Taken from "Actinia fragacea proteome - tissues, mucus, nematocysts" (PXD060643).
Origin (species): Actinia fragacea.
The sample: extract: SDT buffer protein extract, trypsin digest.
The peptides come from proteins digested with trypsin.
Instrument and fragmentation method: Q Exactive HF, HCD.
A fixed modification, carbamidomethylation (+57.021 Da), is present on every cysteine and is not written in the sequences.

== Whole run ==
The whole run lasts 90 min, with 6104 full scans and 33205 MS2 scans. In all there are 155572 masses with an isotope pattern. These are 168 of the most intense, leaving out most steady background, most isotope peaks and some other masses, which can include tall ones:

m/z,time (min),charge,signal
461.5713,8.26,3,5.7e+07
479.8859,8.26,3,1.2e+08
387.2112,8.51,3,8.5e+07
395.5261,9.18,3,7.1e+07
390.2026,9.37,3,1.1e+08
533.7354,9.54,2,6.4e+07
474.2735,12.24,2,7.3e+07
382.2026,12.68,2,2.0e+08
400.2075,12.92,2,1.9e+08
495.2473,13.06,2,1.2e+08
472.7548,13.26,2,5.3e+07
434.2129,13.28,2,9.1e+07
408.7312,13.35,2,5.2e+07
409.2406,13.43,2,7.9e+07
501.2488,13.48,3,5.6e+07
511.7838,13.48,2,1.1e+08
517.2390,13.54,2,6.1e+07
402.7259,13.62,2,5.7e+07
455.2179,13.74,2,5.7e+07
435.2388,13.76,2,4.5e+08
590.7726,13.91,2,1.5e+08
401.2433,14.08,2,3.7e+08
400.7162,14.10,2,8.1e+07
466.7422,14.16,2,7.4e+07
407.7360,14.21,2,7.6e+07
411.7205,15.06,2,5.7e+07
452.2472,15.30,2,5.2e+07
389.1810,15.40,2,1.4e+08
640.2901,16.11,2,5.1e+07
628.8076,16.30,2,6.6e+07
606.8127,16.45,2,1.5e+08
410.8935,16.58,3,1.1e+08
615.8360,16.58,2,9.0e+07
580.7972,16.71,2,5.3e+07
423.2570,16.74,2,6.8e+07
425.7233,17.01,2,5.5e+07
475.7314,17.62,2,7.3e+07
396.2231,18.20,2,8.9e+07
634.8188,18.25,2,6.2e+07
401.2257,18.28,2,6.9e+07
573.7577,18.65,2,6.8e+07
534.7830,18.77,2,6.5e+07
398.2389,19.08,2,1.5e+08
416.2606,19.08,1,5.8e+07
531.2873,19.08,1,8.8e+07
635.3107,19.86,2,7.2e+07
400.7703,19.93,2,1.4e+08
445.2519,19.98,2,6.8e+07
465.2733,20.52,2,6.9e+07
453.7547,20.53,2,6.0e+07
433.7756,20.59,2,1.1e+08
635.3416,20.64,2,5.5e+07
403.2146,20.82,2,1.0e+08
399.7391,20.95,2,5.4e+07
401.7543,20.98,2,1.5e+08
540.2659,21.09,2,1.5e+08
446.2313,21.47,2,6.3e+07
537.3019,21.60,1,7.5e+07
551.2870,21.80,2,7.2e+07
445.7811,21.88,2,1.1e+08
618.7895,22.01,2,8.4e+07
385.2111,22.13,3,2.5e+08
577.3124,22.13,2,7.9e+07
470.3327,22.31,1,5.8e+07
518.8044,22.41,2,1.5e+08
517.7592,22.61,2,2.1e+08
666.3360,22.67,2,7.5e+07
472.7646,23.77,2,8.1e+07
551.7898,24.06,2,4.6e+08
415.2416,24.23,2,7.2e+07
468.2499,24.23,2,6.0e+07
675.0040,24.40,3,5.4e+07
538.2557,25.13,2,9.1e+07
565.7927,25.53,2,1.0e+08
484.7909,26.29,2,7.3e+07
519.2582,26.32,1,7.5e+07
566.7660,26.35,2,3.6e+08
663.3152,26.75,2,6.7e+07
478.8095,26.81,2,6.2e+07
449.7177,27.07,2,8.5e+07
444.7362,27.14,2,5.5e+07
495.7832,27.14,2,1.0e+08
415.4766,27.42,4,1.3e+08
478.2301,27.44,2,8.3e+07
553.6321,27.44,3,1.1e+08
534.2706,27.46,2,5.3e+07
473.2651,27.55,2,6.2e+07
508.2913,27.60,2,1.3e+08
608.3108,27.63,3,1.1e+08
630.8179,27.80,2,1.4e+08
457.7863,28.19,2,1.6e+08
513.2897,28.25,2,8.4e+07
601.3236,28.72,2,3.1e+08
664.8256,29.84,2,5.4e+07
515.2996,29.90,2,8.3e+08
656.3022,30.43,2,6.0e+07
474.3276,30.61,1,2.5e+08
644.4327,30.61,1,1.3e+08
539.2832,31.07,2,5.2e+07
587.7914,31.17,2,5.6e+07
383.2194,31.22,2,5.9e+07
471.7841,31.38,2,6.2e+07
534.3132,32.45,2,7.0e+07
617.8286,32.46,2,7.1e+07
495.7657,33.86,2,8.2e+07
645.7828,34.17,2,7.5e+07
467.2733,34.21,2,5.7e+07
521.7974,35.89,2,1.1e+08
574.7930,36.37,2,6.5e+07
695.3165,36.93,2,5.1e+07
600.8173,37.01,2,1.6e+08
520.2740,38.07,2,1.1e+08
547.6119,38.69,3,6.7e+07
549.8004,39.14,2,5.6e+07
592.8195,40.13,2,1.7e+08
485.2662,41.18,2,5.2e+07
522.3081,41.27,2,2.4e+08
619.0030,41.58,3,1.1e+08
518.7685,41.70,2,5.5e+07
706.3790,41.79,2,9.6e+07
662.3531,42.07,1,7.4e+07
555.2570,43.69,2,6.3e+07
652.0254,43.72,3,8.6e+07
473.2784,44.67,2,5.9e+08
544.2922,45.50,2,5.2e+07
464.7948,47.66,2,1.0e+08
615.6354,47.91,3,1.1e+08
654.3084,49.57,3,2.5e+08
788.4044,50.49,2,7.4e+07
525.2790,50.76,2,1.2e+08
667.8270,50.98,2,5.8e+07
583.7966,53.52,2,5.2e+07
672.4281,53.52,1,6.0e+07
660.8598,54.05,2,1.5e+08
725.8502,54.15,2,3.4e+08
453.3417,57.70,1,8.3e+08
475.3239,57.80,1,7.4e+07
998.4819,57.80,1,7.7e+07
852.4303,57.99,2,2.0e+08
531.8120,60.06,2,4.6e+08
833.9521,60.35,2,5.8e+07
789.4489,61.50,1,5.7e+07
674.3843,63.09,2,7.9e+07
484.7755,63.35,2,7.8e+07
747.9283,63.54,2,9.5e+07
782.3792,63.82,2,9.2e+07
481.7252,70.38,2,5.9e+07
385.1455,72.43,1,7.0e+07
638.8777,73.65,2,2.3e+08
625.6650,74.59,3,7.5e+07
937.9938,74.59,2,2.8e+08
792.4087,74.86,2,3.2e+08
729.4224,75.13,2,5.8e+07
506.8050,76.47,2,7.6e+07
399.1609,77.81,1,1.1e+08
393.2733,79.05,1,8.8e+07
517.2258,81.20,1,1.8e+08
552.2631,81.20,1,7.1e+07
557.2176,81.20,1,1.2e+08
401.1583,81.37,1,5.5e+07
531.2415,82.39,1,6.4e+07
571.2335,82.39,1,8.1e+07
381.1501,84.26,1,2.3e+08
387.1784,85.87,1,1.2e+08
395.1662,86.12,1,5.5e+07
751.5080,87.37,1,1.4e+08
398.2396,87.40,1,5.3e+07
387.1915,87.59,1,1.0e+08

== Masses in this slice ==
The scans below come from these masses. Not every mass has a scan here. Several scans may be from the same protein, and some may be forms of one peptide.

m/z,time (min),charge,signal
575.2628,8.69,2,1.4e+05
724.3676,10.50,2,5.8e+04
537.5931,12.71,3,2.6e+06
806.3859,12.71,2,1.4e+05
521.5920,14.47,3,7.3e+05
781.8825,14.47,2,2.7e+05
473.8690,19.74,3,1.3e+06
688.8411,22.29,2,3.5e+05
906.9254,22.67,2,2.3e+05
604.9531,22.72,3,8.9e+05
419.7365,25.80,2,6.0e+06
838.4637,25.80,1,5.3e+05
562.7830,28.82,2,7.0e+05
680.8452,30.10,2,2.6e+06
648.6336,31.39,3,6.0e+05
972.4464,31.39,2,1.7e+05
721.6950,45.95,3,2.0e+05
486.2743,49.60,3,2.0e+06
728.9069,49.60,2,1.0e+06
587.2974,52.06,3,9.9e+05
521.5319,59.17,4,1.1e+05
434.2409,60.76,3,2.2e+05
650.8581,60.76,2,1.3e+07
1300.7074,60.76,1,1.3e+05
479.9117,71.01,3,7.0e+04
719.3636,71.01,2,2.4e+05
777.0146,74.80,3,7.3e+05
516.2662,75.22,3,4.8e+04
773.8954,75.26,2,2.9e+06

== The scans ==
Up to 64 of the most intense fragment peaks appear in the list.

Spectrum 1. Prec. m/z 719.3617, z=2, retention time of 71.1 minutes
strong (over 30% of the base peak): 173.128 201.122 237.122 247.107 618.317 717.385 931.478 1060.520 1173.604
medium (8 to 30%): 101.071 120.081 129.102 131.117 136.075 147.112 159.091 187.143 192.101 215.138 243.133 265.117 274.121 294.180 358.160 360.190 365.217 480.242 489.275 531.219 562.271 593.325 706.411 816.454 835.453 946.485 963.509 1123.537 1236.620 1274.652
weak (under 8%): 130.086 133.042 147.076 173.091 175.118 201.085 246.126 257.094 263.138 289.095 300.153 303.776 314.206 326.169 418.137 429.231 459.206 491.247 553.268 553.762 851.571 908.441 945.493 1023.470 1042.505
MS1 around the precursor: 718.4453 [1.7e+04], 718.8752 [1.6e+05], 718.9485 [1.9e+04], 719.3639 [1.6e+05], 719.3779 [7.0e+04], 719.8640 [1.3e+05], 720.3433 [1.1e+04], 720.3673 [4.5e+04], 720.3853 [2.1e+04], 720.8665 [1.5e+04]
Peptide: YTLEDVVESLNR - almost certain
Protein: Isocitrate dehydrogenase [NAD] subunit, mitochondrial (LOC116293735, A0A6P8HMX2, Actinia tenebrosa)
Fragment assignments:
| m/z | ion |
|---|---|
| 173.128 | int. SL-CO |
| 931.478 | y8 |
| 201.122 | int. SL |
| 1060.520 | y9 |
| 717.385 | y6 |
| 1173.604 | y10 |
| 237.122 | a2 |
| 618.317 | y5 |
| 247.107 | b2-H2O |
| 136.075 | imm. Y |
| 816.454 | y7 |
| 489.275 | y4 |
| 265.117 | b2 |
| 360.190 | b3-H2O |
| 215.138 | int. TL |
| 187.143 | int. TL-CO |
| 243.133 | int. LE |
| 1274.652 | y11 |
| 358.160 | int. LED |
| 1042.505 | y9-H2O |
| 175.118 | y1 |
| 459.206 | int. TLED |
| 429.231 | int. VESL |

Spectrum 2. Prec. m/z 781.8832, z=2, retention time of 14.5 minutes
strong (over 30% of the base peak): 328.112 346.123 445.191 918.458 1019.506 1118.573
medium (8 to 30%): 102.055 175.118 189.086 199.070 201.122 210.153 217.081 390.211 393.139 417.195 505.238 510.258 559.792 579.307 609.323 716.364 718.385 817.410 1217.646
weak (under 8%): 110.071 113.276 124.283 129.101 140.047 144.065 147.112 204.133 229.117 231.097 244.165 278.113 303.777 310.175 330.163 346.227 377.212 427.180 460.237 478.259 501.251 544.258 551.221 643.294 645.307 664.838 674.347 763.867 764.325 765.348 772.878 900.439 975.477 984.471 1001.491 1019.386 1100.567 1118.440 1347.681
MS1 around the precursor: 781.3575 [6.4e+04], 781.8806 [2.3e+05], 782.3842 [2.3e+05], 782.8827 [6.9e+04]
Peptide: DTEVVTTTHTTTTR - almost certain
Protein: Band 4.1-like protein 1 (LOC116288924, A0A6P8HGD4, Actinia tenebrosa)
Fragment assignments:
| m/z | ion |
|---|---|
| 1019.506 | y9 |
| 1118.573 | y10 |
| 346.123 | b3 |
| 328.112 | b3-H2O |
| 445.191 | b4 |
| 918.458 | y8 |
| 716.364 | y6 |
| 199.070 | b2-H2O |
| 817.410 | y7 |
| 217.081 | b2 |
| 579.307 | y5 |
| 1217.646 | y11 |
| 510.258 | y9^2+ |
| 609.323 | y11^2+ |
| 189.086 | a2 |
| 559.792 | y10^2+ |
| 175.118 | y1 |
| 417.195 | a4 |
| 102.055 | imm. E |
| 201.122 | int. VT |
| 478.259 | y4 |
| 544.258 | b5 |
| 427.180 | b4-H2O |
| 377.212 | y3 |
| 229.117 | int. EV |
| 1001.491 | y9-H2O |
| 772.878 | parent-H2O^2+ |
| 1100.567 | y10-H2O |
| 231.097 | int. TE |
| 645.307 | b6 |
| 501.251 | y9-H2O^2+ |
| 664.838 | y12-H2O^2+ |
| 110.071 | imm. H |
| 330.163 | int. TEV |

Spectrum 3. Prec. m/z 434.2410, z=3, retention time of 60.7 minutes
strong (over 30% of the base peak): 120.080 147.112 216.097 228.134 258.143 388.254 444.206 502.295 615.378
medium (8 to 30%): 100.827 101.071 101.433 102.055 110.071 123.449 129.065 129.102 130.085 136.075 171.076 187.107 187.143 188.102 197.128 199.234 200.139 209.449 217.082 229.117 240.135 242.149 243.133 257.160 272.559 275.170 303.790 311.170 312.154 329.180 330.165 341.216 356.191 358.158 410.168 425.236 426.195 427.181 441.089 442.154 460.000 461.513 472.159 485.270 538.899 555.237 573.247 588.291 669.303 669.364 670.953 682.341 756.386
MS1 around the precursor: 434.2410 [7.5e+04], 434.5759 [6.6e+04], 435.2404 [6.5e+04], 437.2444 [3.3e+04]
Peptide: NTLDEILNLQK - almost certain
Protein: Centrosomal protein of 164 kDa-like (LOC116293618, A0A6P8HMI9, Actinia tenebrosa)
Fragment assignments:
| m/z | ion |
|---|---|
| 502.295 | y4 |
| 615.378 | y5 |
| 228.134 | int. LN |
| 258.143 | y2-NH3 |
| 147.112 | y1 |
| 216.097 | b2 |
| 444.206 | b4 |
| 388.254 | y3 |
| 555.237 | b5-H2O |
| 129.102 | y1-H2O |
| 257.160 | y2-H2O |
| 275.170 | y2 |
| 573.247 | b5 |
| 358.158 | int. LDE |
| 243.133 | int. EI |
| 200.139 | int. LN-CO |
| 188.102 | a2 |
| 101.071 | imm. Q |
| 329.180 | b3 |
| 485.270 | y4-NH3 |
| 426.195 | b4-H2O |
| 311.170 | b3-H2O |
| 312.154 | b3-NH3 |
| 102.055 | imm. E |
| 356.191 | int. NLQ |
| 130.085 | y1-NH3 |
| 242.149 | int. LQ |
| 229.117 | int. LD |
| 330.165 | int. TLD |
| 427.181 | b4-NH3 |
| 669.303 | b6-NH3 |
| 341.216 | int. ILN |

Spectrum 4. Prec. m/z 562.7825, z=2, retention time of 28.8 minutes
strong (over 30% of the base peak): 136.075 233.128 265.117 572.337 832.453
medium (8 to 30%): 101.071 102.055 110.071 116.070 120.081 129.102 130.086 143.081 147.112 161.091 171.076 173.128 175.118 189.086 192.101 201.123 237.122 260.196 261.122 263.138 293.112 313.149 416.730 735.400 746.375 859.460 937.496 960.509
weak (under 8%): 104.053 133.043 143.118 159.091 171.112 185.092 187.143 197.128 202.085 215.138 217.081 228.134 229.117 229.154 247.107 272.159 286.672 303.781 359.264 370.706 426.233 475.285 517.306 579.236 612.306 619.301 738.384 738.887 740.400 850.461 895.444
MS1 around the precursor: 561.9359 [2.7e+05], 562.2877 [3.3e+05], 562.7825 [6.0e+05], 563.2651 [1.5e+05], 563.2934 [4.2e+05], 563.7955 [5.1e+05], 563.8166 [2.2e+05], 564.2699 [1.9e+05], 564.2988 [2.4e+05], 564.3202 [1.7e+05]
Peptide: YEPYPSQLK - almost certain
Protein: Band 4.1-like protein 1 (LOC116288924, A0A6P8HGD4, Actinia tenebrosa)
Fragment assignments:
| m/z | ion |
|---|---|
| 136.075 | imm. Y |
| 572.337 | y5 |
| 265.117 | a2 |
| 233.128 | int. PY-CO |
| 832.453 | y7 |
| 147.112 | y1 |
| 129.102 | y1-H2O |
| 261.122 | int. PY |
| 293.112 | b2 |
| 735.400 | y6 |
| 130.086 | y1-NH3 |
| 313.149 | int. PSQ |
| 260.196 | y2 |
| 416.730 | y7^2+ |
| 101.071 | imm. Q |
| 102.055 | imm. E |
| 426.233 | int. PSQL |
| 475.285 | y4 |
| 185.092 | int. PS |
| 286.672 | y5^2+ |

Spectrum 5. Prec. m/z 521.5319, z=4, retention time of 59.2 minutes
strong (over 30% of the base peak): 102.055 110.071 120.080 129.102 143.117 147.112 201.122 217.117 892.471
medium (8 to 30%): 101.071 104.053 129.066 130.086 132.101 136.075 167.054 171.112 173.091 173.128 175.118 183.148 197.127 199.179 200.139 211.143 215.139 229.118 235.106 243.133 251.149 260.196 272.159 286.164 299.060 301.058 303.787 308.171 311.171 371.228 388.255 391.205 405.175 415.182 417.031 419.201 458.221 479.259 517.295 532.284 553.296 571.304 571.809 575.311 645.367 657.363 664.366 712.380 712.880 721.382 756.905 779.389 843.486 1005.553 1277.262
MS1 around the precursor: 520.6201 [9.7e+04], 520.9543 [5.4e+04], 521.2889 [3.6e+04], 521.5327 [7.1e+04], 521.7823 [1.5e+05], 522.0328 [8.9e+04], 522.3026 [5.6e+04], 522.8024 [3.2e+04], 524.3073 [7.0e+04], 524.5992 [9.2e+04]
Peptide: AKEELAEGLHLIDFEQLK - almost certain
Protein: Coiled-coil domain-containing protein 96-like (LOC116302792, A0A6P8ILZ6, Actinia tenebrosa)
Fragment assignments:
| m/z | ion |
|---|---|
| 120.080 | imm. F |
| 129.102 | y1-H2O |
| 110.071 | imm. H |
| 147.112 | y1 |
| 102.055 | imm. E |
| 892.471 | y7 |
| 571.809 | y9^2+ |
| 130.086 | y1-NH3 |
| 779.389 | y6 |
| 458.221 | b4 |
| 712.880 | y12-NH3^2+ |
| 664.366 | y5 |
| 571.304 | b5 |
| 260.196 | y2 |
| 721.382 | y12^2+ |
| 200.139 | b2 |
| 1005.553 | y8 |
| 101.071 | imm. Q |
| 308.171 | int. GLH |
| 517.295 | y4 |
| 712.380 | y12-H2O^2+ |
| 553.296 | b5-H2O |
| 756.905 | y13^2+ |
| 388.255 | y3 |
| 479.259 | int. HLID |
| 405.175 | int. FEQ |
| 311.171 | b3-H2O |
| 371.228 | y3-NH3 |

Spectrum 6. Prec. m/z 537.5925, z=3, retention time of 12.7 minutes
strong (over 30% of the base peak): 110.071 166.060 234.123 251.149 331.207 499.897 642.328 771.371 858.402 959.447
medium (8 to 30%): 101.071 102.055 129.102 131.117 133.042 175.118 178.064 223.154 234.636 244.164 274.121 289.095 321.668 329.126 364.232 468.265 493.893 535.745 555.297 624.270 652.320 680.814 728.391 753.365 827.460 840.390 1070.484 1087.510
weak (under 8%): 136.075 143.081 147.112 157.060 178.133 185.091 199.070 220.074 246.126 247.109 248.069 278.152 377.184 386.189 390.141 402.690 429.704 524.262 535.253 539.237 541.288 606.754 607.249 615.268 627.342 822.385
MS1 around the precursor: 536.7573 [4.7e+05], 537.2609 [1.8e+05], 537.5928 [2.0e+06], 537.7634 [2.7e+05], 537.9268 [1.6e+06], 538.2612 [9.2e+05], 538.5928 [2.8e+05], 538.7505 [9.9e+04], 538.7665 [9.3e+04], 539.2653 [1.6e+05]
Peptide: IHLCQTSESSHGVR - almost certain
Protein: NADH dehydrogenase [ubiquinone] 1 alpha subcomplex subunit 2 (LOC116307699, A0A6P8J2N4, Actinia tenebrosa)
Fragment assignments:
| m/z | ion |
|---|---|
| 251.149 | b2 |
| 642.328 | y6 |
| 110.071 | imm. H |
| 499.897 | y13^3+ |
| 858.402 | y8 |
| 959.447 | y9 |
| 331.207 | y3 |
| 771.371 | y7 |
| 555.297 | y5 |
| 223.154 | a2 |
| 364.232 | b3 |
| 468.265 | y4 |
| 624.270 | y11^2+ |
| 680.814 | y12^2+ |
| 1087.510 | y10 |
| 175.118 | y1 |
| 133.042 | imm. C(cam) |
| 234.636 | y4^2+ |
| 289.095 | int. CQ |
| 102.055 | imm. E |
| 274.121 | int. LC |
| 321.668 | y6^2+ |
| 101.071 | imm. Q |
| 535.745 | y10-NH3^2+ |
| 652.320 | b5 |
| 753.365 | b6 |
| 1070.484 | y10-NH3 |
| 840.390 | b7 |
| 615.268 | y11-H2O^2+ |
| 377.184 | b6^2+ |
| 278.152 | y5^2+ |
| 535.253 | y10-H2O^2+ |
| 524.262 | b4 |
| 539.237 | int. HLCQ |
| 822.385 | b7-H2O |
| 390.141 | int. CQT |
| 429.704 | y8^2+ |
| 386.189 | y7^2+ |
| 246.126 | int. LC-CO |

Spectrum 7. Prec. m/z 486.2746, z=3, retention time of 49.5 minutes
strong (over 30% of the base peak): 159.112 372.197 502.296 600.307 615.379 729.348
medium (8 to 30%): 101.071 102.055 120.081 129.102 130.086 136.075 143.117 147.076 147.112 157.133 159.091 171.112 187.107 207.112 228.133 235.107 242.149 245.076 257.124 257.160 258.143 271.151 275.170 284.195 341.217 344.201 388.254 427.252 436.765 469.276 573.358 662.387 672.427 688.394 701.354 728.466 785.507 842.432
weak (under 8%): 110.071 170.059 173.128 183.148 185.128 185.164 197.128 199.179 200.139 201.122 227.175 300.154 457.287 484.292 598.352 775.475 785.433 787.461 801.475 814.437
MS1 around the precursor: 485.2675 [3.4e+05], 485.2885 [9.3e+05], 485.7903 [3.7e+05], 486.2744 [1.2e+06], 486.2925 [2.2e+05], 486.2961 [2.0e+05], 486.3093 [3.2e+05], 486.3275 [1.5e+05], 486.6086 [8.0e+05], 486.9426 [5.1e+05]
Compared with scan 3, this peptide measures about 156.10 Da heavier. The peaks in common include that scan's y1, y2, y3, y4 and y5. Shifted by that mass: that scan's b2 to 372.197 (b3 here), b4 to 600.307 (b5 here), b5 to 729.348 (b6 here).
Peptide: RNTLDEILNLQK - almost certain
Protein: Centrosomal protein of 164 kDa-like (LOC116293618, A0A6P8HMI9, Actinia tenebrosa)
Fragment assignments:
| m/z | ion |
|---|---|
| 729.348 | b6 |
| 600.307 | b5 |
| 615.379 | y5 |
| 372.197 | b3 |
| 502.296 | y4 |
| 228.133 | int. LN |
| 242.149 | int. LQ |
| 102.055 | imm. E |
| 842.432 | b7 |
| 147.112 | y1 |
| 258.143 | y2-NH3 |
| 129.102 | y1-H2O |
| 101.071 | imm. Q |
| 701.354 | a6 |
| 245.076 | int. DE |
| 275.170 | y2 |
| 388.254 | y3 |
| 341.217 | int. ILN |
| 130.086 | y1-NH3 |
| 257.160 | y2-H2O |
| 728.466 | y6 |
| 344.201 | a3 |
| 469.276 | int. LNLQ |
| 271.151 | b2 |
| 598.352 | y5-NH3 |
| 200.139 | int. LN-CO |
| 199.179 | int. IL-CO |
| 814.437 | a7 |
| 227.175 | int. IL |

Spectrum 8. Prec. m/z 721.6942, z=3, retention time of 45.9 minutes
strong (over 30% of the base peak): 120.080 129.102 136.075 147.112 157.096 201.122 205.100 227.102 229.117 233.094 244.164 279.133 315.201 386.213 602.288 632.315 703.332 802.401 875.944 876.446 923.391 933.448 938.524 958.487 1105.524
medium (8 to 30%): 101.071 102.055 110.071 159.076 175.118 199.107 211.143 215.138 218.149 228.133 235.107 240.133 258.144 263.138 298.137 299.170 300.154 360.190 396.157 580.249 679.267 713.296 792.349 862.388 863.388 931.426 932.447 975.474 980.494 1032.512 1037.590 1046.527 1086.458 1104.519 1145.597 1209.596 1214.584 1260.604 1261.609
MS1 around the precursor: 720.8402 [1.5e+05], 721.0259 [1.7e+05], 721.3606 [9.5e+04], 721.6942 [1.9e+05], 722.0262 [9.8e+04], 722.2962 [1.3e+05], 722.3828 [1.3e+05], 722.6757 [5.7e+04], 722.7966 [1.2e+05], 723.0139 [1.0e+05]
Peptide: GGPEAPLQGHISLTGDPTQMR at M+1 - about even
Protein: Purple acid phosphatase (LOC116292863, A0A6P8HI72, Actinia tenebrosa), if the peptide is right
Fragment assignments:
| m/z | ion |
|---|---|
| 632.315 | y5 |
| 1105.524 | y10 |
| 876.446 | y16^2+ isotope |
| 875.944 | y16^2+ |
| 110.071 | imm. H |
| 101.071 | imm. Q |
| 102.055 | imm. E |
| 175.118 | y1 |

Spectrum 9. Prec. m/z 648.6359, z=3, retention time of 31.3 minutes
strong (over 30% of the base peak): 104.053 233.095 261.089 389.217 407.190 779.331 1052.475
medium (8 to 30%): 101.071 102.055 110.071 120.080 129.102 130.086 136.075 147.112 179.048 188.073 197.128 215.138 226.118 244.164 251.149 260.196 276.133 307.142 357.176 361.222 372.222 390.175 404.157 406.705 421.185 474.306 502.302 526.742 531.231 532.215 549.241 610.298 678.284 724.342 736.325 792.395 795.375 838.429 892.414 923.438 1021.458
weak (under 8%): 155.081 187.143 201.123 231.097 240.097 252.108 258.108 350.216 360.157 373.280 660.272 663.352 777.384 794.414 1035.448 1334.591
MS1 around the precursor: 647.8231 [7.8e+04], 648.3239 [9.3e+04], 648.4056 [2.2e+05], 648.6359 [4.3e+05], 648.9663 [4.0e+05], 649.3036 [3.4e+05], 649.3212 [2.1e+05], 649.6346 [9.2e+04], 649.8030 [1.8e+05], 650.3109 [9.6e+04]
Peptide: MEVLHNAQEITEQNCK - almost certain
Protein: Centrosomal protein of 164 kDa-like (LOC116293618, A0A6P8HMI9, Actinia tenebrosa)
Fragment assignments:
| m/z | ion |
|---|---|
| 779.331 | y6 |
| 104.053 | imm. M |
| 261.089 | b2 |
| 233.095 | a2 |
| 1052.475 | b9 |
| 678.284 | y5 |
| 129.102 | y1-H2O |
| 110.071 | imm. H |
| 307.142 | y2 |
| 549.241 | y4 |
| 421.185 | y3 |
| 102.055 | imm. E |
| 892.414 | y7 |
| 147.112 | y1 |
| 923.438 | b8 |
| 101.071 | imm. Q |
| 532.215 | y4-NH3 |
| 215.138 | int. IT |
| 795.375 | b7 |
| 1021.458 | y8 |
| 736.325 | y12^2+ |
| 724.342 | b6 |
| 526.742 | b9^2+ |
| 251.149 | int. LH |
| 130.086 | y1-NH3 |
| 531.231 | y4-H2O |
| 610.298 | b5 |
| 404.157 | y3-NH3 |
| 197.128 | int. IT-H2O |
| 258.108 | int. QE |
| 231.097 | int. TE |
| 350.216 | int. VLH |
| 1334.591 | y11 |
| 240.097 | int. QE-H2O |
| 660.272 | y5-H2O |
| 360.157 | b3 |
| 252.108 | int. HN |
| 1035.448 | b9-NH3 |
| 187.143 | int. IT-CO |

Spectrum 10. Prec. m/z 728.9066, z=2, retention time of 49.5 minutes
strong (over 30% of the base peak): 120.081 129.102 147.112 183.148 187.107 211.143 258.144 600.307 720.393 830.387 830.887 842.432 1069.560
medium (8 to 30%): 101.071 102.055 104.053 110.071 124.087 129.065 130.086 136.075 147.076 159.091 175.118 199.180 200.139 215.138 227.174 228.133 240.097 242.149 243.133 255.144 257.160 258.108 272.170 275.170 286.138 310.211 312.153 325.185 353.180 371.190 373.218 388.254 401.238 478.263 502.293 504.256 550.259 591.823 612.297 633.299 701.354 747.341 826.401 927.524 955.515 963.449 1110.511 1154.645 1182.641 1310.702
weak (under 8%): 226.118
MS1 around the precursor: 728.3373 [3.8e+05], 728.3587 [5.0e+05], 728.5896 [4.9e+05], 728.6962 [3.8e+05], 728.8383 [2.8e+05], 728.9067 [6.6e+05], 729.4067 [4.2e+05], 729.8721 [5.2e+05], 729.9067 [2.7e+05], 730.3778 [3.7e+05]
Same neutral mass as scan 7, at another charge and at about the same time. Recurring here: that scan's b5, b7, y1, y2, y3 and y4.
Peptide: RNTLDEILNLQK - almost certain
Protein: Centrosomal protein of 164 kDa-like (LOC116293618, A0A6P8HMI9, Actinia tenebrosa)
Fragment assignments:
| m/z | ion |
|---|---|
| 1069.560 | b9 |
| 600.307 | b5 |
| 258.144 | y2-NH3 |
| 842.432 | b7 |
| 147.112 | y1 |
| 720.393 | parent-NH3^2+ |
| 129.102 | y1-H2O |
| 955.515 | b8 |
| 275.170 | y2 |
| 257.160 | y2-H2O |
| 1182.641 | b10 |
| 1154.645 | a10 |
| 130.086 | y1-NH3 |
| 101.071 | imm. Q |
| 502.293 | y4 |
| 102.055 | imm. E |
| 388.254 | y3 |
| 1310.702 | b11 |
| 927.524 | a8 |
| 591.823 | b10^2+ |
| 478.263 | b8^2+ |

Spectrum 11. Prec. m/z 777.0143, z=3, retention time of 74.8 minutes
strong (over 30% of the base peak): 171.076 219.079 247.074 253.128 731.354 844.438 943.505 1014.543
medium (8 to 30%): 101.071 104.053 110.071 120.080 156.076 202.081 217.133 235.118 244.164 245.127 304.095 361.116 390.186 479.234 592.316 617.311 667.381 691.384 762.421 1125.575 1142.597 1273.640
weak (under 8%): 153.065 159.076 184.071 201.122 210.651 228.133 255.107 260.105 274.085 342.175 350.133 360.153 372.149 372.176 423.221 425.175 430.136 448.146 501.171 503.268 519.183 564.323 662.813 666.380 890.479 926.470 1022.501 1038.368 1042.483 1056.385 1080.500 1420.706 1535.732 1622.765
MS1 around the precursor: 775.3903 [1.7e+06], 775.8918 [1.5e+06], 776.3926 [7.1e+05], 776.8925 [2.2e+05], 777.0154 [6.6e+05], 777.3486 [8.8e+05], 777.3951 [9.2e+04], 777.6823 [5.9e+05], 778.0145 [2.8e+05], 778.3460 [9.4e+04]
Peptide: DMGGSASTSDFMQAVINNLHPH - almost certain
Protein: Isocitrate dehydrogenase [NAD] subunit, mitochondrial (LOC116293735, A0A6P8HMX2, Actinia tenebrosa)
Fragment assignments:
| m/z | ion |
|---|---|
| 219.079 | a2 |
| 844.438 | y7 |
| 1014.543 | y9 |
| 253.128 | y2 |
| 731.354 | y6 |
| 247.074 | b2 |
| 943.505 | y8 |
| 120.080 | imm. F |
| 104.053 | imm. M |
| 235.118 | y2-H2O |
| 1142.597 | y10 |
| 304.095 | b3 |
| 390.186 | y3 |
| 1125.575 | y10-NH3 |
| 1273.640 | y11 |
| 479.234 | int. NNLH |
| 156.076 | y1 |
| 202.081 | int. GGS |
| 617.311 | y5 |
| 110.071 | imm. H |
| 101.071 | imm. Q |
| 361.116 | b4 |
| 372.176 | y3-H2O |
| 260.105 | int. MQ |
| 350.133 | int. SDF |
| 519.183 | b6 |
| 448.146 | b5 |
| 501.171 | b6-H2O |
| 1420.706 | y12 |
| 1038.368 | b11-H2O |
| 228.133 | int. IN |
| 342.175 | int. INN |
| 159.076 | int. SA |
| 1056.385 | b11 |
| 1622.765 | y14 |
| 1535.732 | y13 |
| 503.268 | y4 |
| 926.470 | y8-NH3 |
| 430.136 | b5-H2O |
| 184.071 | int. GGS-H2O |

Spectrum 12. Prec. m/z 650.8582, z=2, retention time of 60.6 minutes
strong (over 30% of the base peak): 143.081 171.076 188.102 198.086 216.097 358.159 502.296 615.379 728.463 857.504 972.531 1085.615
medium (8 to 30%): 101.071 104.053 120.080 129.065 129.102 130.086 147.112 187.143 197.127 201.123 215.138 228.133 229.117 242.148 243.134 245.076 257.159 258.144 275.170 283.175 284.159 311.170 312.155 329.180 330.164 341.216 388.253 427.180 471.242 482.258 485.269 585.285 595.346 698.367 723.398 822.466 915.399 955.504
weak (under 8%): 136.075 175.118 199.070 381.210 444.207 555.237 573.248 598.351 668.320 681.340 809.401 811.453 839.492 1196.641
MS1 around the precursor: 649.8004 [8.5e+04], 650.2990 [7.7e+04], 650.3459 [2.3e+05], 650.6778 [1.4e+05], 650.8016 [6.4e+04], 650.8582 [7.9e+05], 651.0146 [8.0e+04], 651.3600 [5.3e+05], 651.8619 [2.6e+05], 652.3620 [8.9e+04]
The same neutral mass as scan 3, at another charge and at about the same time. Recurring here: scan 3's b3, b4, b5, y1, y2, y3, y4 and y5.
Peptide: NTLDEILNLQK - almost certain
Protein: Centrosomal protein of 164 kDa-like (LOC116293618, A0A6P8HMI9, Actinia tenebrosa)
Fragment assignments:
| m/z | ion |
|---|---|
| 972.531 | y8 |
| 188.102 | a2 |
| 216.097 | b2 |
| 1085.615 | y9 |
| 615.379 | y5 |
| 502.296 | y4 |
| 857.504 | y7 |
| 728.463 | y6 |
| 358.159 | int. LDE |
| 198.086 | b2-H2O |
| 388.253 | y3 |
| 147.112 | y1 |
| 311.170 | b3-H2O |
| 258.144 | y2-NH3 |
| 187.143 | int. TL-CO |
| 228.133 | int. LN |
| 275.170 | y2 |
| 129.102 | y1-H2O |
| 329.180 | b3 |
| 215.138 | int. TL |
| 341.216 | int. ILN |
| 471.242 | int. LDEI |
| 485.269 | y4-NH3 |
| 130.086 | y1-NH3 |
| 245.076 | int. DE |
| 312.155 | b3-NH3 |
| 229.117 | int. LD |
| 257.159 | y2-H2O |
| 197.127 | int. TL-H2O |
| 955.504 | y8-NH3 |
| 201.123 | int. LD-CO |
| 242.148 | int. LQ |
| 427.180 | b4-NH3 |
| 101.071 | imm. Q |
| 330.164 | int. TLD |
| 243.134 | int. EI |
| 199.070 | b2-NH3 |
| 573.248 | b5 |
| 668.320 | b6-H2O |
| 444.207 | b4 |
| 839.492 | y7-H2O |
| 598.351 | y5-NH3 |
| 555.237 | b5-H2O |

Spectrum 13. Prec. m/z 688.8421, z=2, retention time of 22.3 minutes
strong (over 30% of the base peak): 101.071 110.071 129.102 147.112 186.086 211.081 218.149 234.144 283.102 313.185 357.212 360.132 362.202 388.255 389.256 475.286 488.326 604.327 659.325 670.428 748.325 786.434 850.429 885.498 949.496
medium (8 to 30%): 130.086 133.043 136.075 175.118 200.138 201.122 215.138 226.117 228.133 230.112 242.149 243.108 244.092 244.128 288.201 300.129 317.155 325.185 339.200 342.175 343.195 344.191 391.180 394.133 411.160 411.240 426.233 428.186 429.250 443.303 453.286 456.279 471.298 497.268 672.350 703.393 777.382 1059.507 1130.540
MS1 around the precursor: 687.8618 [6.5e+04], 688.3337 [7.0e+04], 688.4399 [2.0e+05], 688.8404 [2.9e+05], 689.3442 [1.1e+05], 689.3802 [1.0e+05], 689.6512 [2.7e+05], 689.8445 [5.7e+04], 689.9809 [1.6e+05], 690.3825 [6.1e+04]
Peptide: ANNQVM[Oxidation]VEIQSK - almost certain
Protein: Centrosomal protein of 164 kDa-like (LOC116293618, A0A6P8HMI9, Actinia tenebrosa)
Fragment assignments:
| m/z | ion |
|---|---|
| 850.429 | y7 |
| 129.102 | y1-H2O |
| 147.112 | y1 |
| 949.496 | y8 |
| 186.086 | b2 |
| 604.327 | y5 |
| 362.202 | y3 |
| 786.434 | y7-CH4SO |
| 475.286 | y4 |
| 885.498 | y8-CH4SO |
| 234.144 | y2 |
| 101.071 | imm. Q |
| 283.102 | b3-NH3 |
| 343.195 | y6-H2O^2+ |
| 703.393 | y6 |
| 300.129 | b3 |
| 130.086 | y1-NH3 |
| 411.160 | b4-NH3 |
| 344.191 | y3-H2O |
| 342.175 | int. NQV |
| 428.186 | b4 |

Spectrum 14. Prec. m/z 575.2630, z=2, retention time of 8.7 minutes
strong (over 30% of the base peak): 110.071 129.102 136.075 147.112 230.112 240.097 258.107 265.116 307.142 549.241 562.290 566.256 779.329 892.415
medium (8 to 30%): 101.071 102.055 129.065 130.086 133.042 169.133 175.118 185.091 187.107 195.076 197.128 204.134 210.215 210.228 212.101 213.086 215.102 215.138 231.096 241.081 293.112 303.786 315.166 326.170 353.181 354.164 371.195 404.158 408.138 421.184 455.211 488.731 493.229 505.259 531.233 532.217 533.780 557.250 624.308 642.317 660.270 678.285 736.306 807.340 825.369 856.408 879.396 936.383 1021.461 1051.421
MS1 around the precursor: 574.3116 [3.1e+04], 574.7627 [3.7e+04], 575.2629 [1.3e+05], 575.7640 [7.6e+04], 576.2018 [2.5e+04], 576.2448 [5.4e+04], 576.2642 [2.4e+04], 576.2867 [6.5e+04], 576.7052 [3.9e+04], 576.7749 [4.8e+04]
Against scan 9, the neutral mass is about 794.37 Da lighter. Shared peaks include scan 9's y1, y2, y3, y4, y5, y6, y7 and y8. Shifted by that mass: that scan's b9 to 258.107 (b2 here).
Peptide: QEITEQNCK - almost certain
Protein: Centrosomal protein of 164 kDa-like (LOC116293618, A0A6P8HMI9, Actinia tenebrosa)
Fragment assignments:
| m/z | ion |
|---|---|
| 779.329 | y6 |
| 566.256 | parent-H2O^2+ |
| 129.102 | y1-H2O |
| 240.097 | b2-H2O |
| 892.415 | y7 |
| 147.112 | y1 |
| 549.241 | y4 |
| 307.142 | y2 |
| 258.107 | b2 |
| 230.112 | a2 |
| 101.071 | a1 |
| 678.285 | y5 |
| 421.184 | y3 |
| 532.217 | y4-NH3 |
| 213.086 | int. TE-H2O |
| 455.211 | b4-NH3 |
| 102.055 | imm. E |
| 130.086 | y1-NH3 |
| 241.081 | b2-NH3 |
| 353.181 | b3-H2O |
| 660.270 | y5-H2O |
| 215.138 | int. IT |
| 133.042 | imm. C(cam) |
| 1021.461 | y8 |
| 354.164 | b3-NH3 |
| 531.233 | y4-H2O |
| 404.158 | y3-NH3 |
| 231.096 | int. TE |
| 371.195 | b3 |
| 825.369 | b7-H2O |
| 197.128 | int. IT-H2O |

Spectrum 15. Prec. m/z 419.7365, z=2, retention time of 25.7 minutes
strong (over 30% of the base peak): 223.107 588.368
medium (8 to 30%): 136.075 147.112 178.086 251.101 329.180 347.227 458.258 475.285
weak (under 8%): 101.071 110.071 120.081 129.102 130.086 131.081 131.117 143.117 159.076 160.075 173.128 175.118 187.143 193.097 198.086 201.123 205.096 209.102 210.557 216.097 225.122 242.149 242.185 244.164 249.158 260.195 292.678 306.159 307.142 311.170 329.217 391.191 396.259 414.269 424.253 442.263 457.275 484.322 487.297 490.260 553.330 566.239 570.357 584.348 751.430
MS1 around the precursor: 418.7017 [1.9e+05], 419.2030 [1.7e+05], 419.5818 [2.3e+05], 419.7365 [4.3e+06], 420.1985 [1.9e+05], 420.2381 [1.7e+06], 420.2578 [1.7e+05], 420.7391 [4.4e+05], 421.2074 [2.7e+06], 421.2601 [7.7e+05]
Peptide: SYLQSLK - almost certain
Protein: Centrosomal protein of 164 kDa-like (LOC116293618, A0A6P8HMI9, Actinia tenebrosa)
Fragment assignments:
| m/z | ion |
|---|---|
| 223.107 | a2 |
| 588.368 | y5 |
| 136.075 | imm. Y |
| 347.227 | y3 |
| 147.112 | y1 |
| 251.101 | b2 |
| 475.285 | y4 |
| 329.180 | int. LQS |
| 458.258 | y4-NH3 |
| 242.149 | int. LQ |
| 129.102 | y1-H2O |
| 311.170 | int. LQS-H2O |
| 457.275 | y4-H2O |
| 260.195 | y2 |
| 130.086 | y1-NH3 |
| 751.430 | y6 |
| 173.128 | int. SL-CO |
| 570.357 | y5-H2O |
| 216.097 | int. QS |
| 201.123 | int. SL |
| 101.071 | imm. Q |
| 198.086 | int. QS-H2O |
| 442.263 | int. LQSL |
| 329.217 | y3-H2O |
| 242.185 | y2-H2O |

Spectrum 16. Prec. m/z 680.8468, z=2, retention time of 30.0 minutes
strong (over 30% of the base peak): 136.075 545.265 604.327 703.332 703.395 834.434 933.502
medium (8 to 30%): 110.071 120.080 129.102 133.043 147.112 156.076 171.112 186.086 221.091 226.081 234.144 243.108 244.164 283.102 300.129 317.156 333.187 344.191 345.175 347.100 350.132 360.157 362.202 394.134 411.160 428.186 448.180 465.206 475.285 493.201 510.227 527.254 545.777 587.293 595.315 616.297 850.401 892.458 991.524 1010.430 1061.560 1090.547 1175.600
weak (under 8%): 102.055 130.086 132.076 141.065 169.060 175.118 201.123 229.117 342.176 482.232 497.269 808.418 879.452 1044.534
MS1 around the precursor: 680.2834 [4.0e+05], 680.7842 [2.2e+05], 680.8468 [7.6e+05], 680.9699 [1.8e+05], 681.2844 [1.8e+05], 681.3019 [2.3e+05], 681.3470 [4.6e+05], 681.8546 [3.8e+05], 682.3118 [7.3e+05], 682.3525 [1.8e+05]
Compared with scan 13, this peptide measures about 15.99 Da lighter. Recurring here: scan 13's b3, b4, y1, y2, y3, y4, y5 and y6. Moved by the same mass: scan 13's y7 to 834.434, y8 to 933.502.
Peptide: ANNQVMVEIQSK - almost certain
Protein: Centrosomal protein of 164 kDa-like (LOC116293618, A0A6P8HMI9, Actinia tenebrosa)
Fragment assignments:
| m/z | ion |
|---|---|
| 834.434 | y7 |
| 933.502 | y8 |
| 604.327 | y5 |
| 703.395 | y6 |
| 186.086 | b2 |
| 243.108 | int. NQ |
| 362.202 | y3 |
| 475.285 | y4 |
| 129.102 | y1-H2O |
| 147.112 | y1 |
| 428.186 | b4 |
| 283.102 | b3-NH3 |
| 300.129 | b3 |
| 234.144 | y2 |
| 345.175 | y3-NH3 |
| 360.157 | int. MVE |
| 344.191 | y3-H2O |
| 510.227 | b5-NH3 |
| 1175.600 | y10 |
| 411.160 | b4-NH3 |
| 527.254 | b5 |
| 1061.560 | y9 |
| 169.060 | b2-NH3 |
| 342.176 | int. NQV |
| 1044.534 | y9-NH3 |
| 229.117 | int. VE |
| 201.123 | int. VE-CO |
| 130.086 | y1-NH3 |
| 102.055 | imm. E |

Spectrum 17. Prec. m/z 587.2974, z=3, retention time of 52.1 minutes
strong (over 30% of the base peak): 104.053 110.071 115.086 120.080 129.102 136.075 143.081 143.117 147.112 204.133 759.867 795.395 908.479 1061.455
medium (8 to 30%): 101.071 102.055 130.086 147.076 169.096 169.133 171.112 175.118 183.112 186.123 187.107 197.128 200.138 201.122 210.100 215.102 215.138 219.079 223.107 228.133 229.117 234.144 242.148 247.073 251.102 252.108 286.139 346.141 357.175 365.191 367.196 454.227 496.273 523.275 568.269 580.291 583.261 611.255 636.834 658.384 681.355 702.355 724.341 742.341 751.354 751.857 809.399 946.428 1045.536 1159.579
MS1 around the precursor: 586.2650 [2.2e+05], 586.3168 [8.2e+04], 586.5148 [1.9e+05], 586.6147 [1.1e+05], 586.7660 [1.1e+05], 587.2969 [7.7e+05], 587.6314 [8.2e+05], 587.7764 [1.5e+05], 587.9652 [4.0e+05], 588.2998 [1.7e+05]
Peptide: AAVDMLNHLNLNSYGK - almost certain
Protein: Isocitrate dehydrogenase [NAD] subunit, mitochondrial (LOC116293735, A0A6P8HMX2, Actinia tenebrosa)
Fragment assignments:
| m/z | ion |
|---|---|
| 115.086 | a2 |
| 143.081 | b2 |
| 204.133 | y2 |
| 129.102 | y1-H2O |
| 136.075 | imm. Y |
| 759.867 | y13^2+ |
| 147.112 | y1 |
| 110.071 | imm. H |
| 795.395 | y7 |
| 104.053 | imm. M |
| 908.479 | y8 |
| 143.117 | int. AV-CO |
| 367.196 | y3 |
| 247.073 | int. DM |
| 454.227 | y4 |
| 286.139 | int. AVD |
| 1045.536 | y9 |
| 215.102 | int. VD |
| 219.079 | int. DM-CO |
| 702.355 | y12^2+ |
| 228.133 | int. LN |
| 809.399 | y14^2+ |
| 130.086 | y1-NH3 |
| 1159.579 | y10 |
| 186.123 | y2-H2O |
| 523.275 | y9^2+ |
| 365.191 | int. LNH |
| 681.355 | y6 |
| 187.107 | y2-NH3 |
| 346.141 | int. VDM |
| 568.269 | y5 |
| 171.112 | int. AV |
| 580.291 | y10^2+ |
| 242.148 | b3 |
| 252.108 | int. NH |
| 751.857 | y13-NH3^2+ isotope |
| 751.354 | y13-NH3^2+ |
| 200.138 | int. LN-CO |
| 357.175 | b4 |
| 636.834 | y11^2+ |
| 223.107 | int. SY-CO |
| 251.102 | int. SY |

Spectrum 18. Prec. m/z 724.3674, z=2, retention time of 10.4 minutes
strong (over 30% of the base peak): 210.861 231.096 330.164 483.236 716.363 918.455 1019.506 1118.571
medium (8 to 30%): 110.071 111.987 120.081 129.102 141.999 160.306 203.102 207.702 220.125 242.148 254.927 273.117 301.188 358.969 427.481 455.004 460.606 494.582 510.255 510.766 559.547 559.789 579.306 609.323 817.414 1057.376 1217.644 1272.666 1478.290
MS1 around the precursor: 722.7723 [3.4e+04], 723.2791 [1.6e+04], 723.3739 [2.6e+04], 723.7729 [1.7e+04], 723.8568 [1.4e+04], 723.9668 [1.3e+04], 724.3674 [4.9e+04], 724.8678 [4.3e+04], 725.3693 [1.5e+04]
Against scan 2, this peptide measures about 115.03 Da lighter. Recurring here: scan 2's y7, y8, y9, y9^2+, y10, y10^2+, y11 and y11^2+. Shifted by that mass: that scan's b3 to 231.096 (b2 here), b4 to 330.164 (b3 here).
Peptide: TEVVTTTHTTTTR - almost certain
Protein: Band 4.1-like protein 1 (LOC116288924, A0A6P8HGD4, Actinia tenebrosa)
Fragment assignments:
| m/z | ion |
|---|---|
| 231.096 | b2 |
| 1019.506 | y9 |
| 330.164 | b3 |
| 1118.571 | y10 |
| 918.455 | y8 |
| 716.363 | y6 |
| 817.414 | y7 |
| 1217.644 | y11 |
| 203.102 | a2 |
| 609.323 | y11^2+ |
| 559.789 | y10^2+ |
| 579.306 | y5 |
| 510.255 | y9^2+ |
| 110.071 | imm. H |

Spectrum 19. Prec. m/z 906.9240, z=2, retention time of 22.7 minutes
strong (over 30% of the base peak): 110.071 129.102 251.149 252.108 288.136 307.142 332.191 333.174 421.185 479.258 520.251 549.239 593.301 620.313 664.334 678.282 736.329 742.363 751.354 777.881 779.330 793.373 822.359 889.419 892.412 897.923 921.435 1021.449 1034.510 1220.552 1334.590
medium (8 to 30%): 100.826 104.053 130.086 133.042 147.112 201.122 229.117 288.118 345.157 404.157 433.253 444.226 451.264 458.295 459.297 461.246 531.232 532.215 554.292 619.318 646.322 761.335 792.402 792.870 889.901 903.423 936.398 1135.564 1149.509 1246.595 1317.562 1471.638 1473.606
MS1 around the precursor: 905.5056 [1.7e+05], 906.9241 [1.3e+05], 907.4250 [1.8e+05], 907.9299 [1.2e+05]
Against scan 9, the neutral mass is about 131.05 Da lighter. Shared peaks include scan 9's y3, y4, y5, y6, y7, y8, y11 and y12^2+. Shifted by that mass: scan 9's b6 to 593.301 (b5 here), b7 to 664.334 (b6 here), b8 to 792.402 (b7 here), b9 to 921.435 (b8 here).
Peptide: EVLHNAQEITEQNCK - almost certain
Protein: Centrosomal protein of 164 kDa-like (LOC116293618, A0A6P8HMI9, Actinia tenebrosa)
Fragment assignments:
| m/z | ion |
|---|---|
| 110.071 | imm. H |
| 736.329 | y12^2+ |
| 307.142 | y2 |
| 1334.590 | y11 |
| 779.330 | y6 |
| 897.923 | parent-H2O^2+ |
| 479.258 | b4 |
| 1220.552 | y10 |
| 421.185 | y3 |
| 129.102 | y1-H2O |
| 1021.449 | y8 |
| 549.239 | y4 |
| 678.282 | y5 |
| 593.301 | b5 |
| 793.373 | y13^2+ isotope |
| 664.334 | b6 |
| 892.412 | y7 |
| 252.108 | int. HN |
| 921.435 | b8 |
| 251.149 | int. LH |
| 1034.510 | b9 |
| 451.264 | a4 |
| 1149.509 | y9 |
| 201.122 | a2 |
| 147.112 | y1 |
| 229.117 | b2 |
| 404.157 | y3-NH3 |
| 1471.638 | y12 |
| 461.246 | b4-H2O |
| 792.870 | y13^2+ |
| 792.402 | b7 |
| 133.042 | imm. C(cam) |
| 1317.562 | y11-NH3 |
| 532.215 | y4-NH3 |
| 1246.595 | b11-H2O |
| 903.423 | b8-H2O |
| 531.232 | y4-H2O |
| 130.086 | y1-NH3 |
| 646.322 | b6-H2O |
| 1135.564 | b10 |

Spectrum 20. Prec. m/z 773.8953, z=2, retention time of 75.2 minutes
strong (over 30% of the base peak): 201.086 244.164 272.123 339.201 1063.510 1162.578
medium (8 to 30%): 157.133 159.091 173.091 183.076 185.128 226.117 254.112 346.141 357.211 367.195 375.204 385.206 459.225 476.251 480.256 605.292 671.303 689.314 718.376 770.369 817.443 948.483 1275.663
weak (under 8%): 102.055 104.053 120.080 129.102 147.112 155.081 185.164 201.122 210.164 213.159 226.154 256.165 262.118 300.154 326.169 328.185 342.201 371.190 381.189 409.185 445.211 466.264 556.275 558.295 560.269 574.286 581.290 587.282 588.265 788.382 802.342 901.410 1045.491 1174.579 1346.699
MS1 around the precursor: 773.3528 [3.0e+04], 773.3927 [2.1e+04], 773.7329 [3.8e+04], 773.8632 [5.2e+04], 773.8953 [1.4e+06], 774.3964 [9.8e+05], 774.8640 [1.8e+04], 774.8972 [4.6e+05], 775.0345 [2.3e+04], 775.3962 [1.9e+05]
Peptide: EAAIVDMVLETMPK - almost certain
Protein: Flotillin-1-like (LOC116308665, A0A6P8JF55, Actinia tenebrosa)
Fragment assignments:
| m/z | ion |
|---|---|
| 272.123 | b3 |
| 1162.578 | y10 |
| 1063.510 | y9 |
| 244.164 | y2 |
| 201.086 | b2 |
| 254.112 | b3-H2O |
| 718.376 | y6 |
| 357.211 | a4 |
| 367.195 | b4-H2O |
| 948.483 | y8 |
| 385.206 | b4 |
| 476.251 | y4 |
| 157.133 | int. AI-CO |
| 173.091 | a2 |
| 817.443 | y7 |
| 375.204 | y3 |
| 605.292 | y5 |
| 346.141 | int. VDM |
| 1275.663 | y11 |
| 459.225 | y4-NH3 |
| 185.128 | int. AI |
| 183.076 | b2-H2O |
| 1346.699 | y12 |
| 147.112 | y1 |
| 581.290 | b6-H2O |
| 185.164 | int. IV-CO |
| 588.265 | y5-NH3 |
| 226.154 | y2-H2O |
| 129.102 | y1-H2O |
| 445.211 | int. VDMV |
| 213.159 | int. IV |
| 466.264 | b5-H2O |
| 328.185 | int. IVD |
| 104.053 | imm. M |
| 256.165 | int. AAI |
| 102.055 | a1 |
| 587.282 | y5-H2O |
| 342.201 | int. VLE |
| 1045.491 | y9-H2O |

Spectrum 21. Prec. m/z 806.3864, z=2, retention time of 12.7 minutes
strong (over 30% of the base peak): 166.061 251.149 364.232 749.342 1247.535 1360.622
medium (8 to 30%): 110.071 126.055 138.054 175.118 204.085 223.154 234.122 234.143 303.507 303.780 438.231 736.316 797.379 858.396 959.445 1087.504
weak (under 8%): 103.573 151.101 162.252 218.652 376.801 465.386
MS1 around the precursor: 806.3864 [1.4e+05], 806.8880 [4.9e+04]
Peptide: IHLCQTSESSHGVR at M+1 - almost certain
Protein: NADH dehydrogenase [ubiquinone] 1 alpha subcomplex subunit 2 (LOC116307699, A0A6P8J2N4, Actinia tenebrosa)
Fragment assignments:
| m/z | ion |
|---|---|
| 251.149 | b2 |
| 1360.622 | y12 |
| 1247.535 | y11 |
| 364.232 | b3 |
| 749.342 | y13^2+ |
| 223.154 | a2 |
| 110.071 | imm. H |
| 1087.504 | y10 |
| 959.445 | y9 |
| 175.118 | y1 |
| 858.396 | y8 |
| 797.379 | parent-NH3^2+ |

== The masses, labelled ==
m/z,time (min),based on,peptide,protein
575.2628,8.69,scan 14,QEITEQNCK,Centrosomal protein of 164 kDa-like (A0A6P8HMI9)
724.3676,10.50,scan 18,TEVVTTTHTTTTR,Band 4.1-like protein 1 (A0A6P8HGD4)
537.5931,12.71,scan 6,IHLCQTSESSHGVR,NADH dehydrogenase [ubiquinone] 1 alpha subcomplex subunit 2 (A0A6P8J2N4)
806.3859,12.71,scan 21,IHLCQTSESSHGVR at M+1,NADH dehydrogenase [ubiquinone] 1 alpha subcomplex subunit 2 (A0A6P8J2N4)
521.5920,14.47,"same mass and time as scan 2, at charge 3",DTEVVTTTHTTTTR,Band 4.1-like protein 1 (A0A6P8HGD4)
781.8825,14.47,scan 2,DTEVVTTTHTTTTR,Band 4.1-like protein 1 (A0A6P8HGD4)
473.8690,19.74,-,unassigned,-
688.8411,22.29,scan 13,ANNQVM[Oxidation]VEIQSK,Centrosomal protein of 164 kDa-like (A0A6P8HMI9)
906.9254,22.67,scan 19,EVLHNAQEITEQNCK,Centrosomal protein of 164 kDa-like (A0A6P8HMI9)
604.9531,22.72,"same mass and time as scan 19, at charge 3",EVLHNAQEITEQNCK,Centrosomal protein of 164 kDa-like (A0A6P8HMI9)
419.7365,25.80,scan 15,SYLQSLK,Centrosomal protein of 164 kDa-like (A0A6P8HMI9)
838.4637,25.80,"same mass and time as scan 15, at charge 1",SYLQSLK,Centrosomal protein of 164 kDa-like (A0A6P8HMI9)
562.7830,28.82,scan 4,YEPYPSQLK,Band 4.1-like protein 1 (A0A6P8HGD4)
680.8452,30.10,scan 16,ANNQVMVEIQSK,Centrosomal protein of 164 kDa-like (A0A6P8HMI9)
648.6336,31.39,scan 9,MEVLHNAQEITEQNCK,Centrosomal protein of 164 kDa-like (A0A6P8HMI9)
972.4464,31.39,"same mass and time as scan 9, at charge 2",MEVLHNAQEITEQNCK,Centrosomal protein of 164 kDa-like (A0A6P8HMI9)
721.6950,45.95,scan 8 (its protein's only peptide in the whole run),GGPEAPLQGHISLTGDPTQMR at M+1 (uncertain),"Purple acid phosphatase (A0A6P8HI72), if the peptide is right (rests on one peptide)"
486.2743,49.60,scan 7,RNTLDEILNLQK,Centrosomal protein of 164 kDa-like (A0A6P8HMI9)
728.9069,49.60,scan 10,RNTLDEILNLQK,Centrosomal protein of 164 kDa-like (A0A6P8HMI9)
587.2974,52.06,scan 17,AAVDMLNHLNLNSYGK,"Isocitrate dehydrogenase [NAD] subunit, mitochondrial (A0A6P8HMX2)"
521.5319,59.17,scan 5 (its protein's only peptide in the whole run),AKEELAEGLHLIDFEQLK,Coiled-coil domain-containing protein 96-like (A0A6P8ILZ6) (rests on one peptide)
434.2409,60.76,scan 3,NTLDEILNLQK,Centrosomal protein of 164 kDa-like (A0A6P8HMI9)
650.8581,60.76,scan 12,NTLDEILNLQK,Centrosomal protein of 164 kDa-like (A0A6P8HMI9)
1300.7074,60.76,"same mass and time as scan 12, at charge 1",NTLDEILNLQK,Centrosomal protein of 164 kDa-like (A0A6P8HMI9)
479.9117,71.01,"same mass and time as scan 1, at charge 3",YTLEDVVESLNR,"Isocitrate dehydrogenase [NAD] subunit, mitochondrial (A0A6P8HMX2)"
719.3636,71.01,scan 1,YTLEDVVESLNR,"Isocitrate dehydrogenase [NAD] subunit, mitochondrial (A0A6P8HMX2)"
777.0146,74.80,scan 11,DMGGSASTSDFMQAVINNLHPH,"Isocitrate dehydrogenase [NAD] subunit, mitochondrial (A0A6P8HMX2)"
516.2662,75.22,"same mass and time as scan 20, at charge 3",EAAIVDMVLETMPK,Flotillin-1-like (A0A6P8JF55)
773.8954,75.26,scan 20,EAAIVDMVLETMPK,Flotillin-1-like (A0A6P8JF55)

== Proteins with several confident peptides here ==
- Scans 1, 11 and 17: 3 peptides of Isocitrate dehydrogenase [NAD] subunit, mitochondrial (LOC116293735, A0A6P8HMX2, Actinia tenebrosa). These scans cover residues 111-122, 345-360 and 379-400 of its 400 residues.
- Scans 2, 4 and 18: 3 peptides of Band 4.1-like protein 1 (LOC116288924, A0A6P8HGD4, Actinia tenebrosa). These scans cover residues 107-115 and 863-876 of its 938 residues.
- Scans 3, 7, 9, 10, 12, 13, 14, 15, 16 and 19: 7 peptides of Centrosomal protein of 164 kDa-like (LOC116293618, A0A6P8HMI9, Actinia tenebrosa). These scans cover residues 129-140, 176-191, 210-216 and 230-241 of its 294 residues.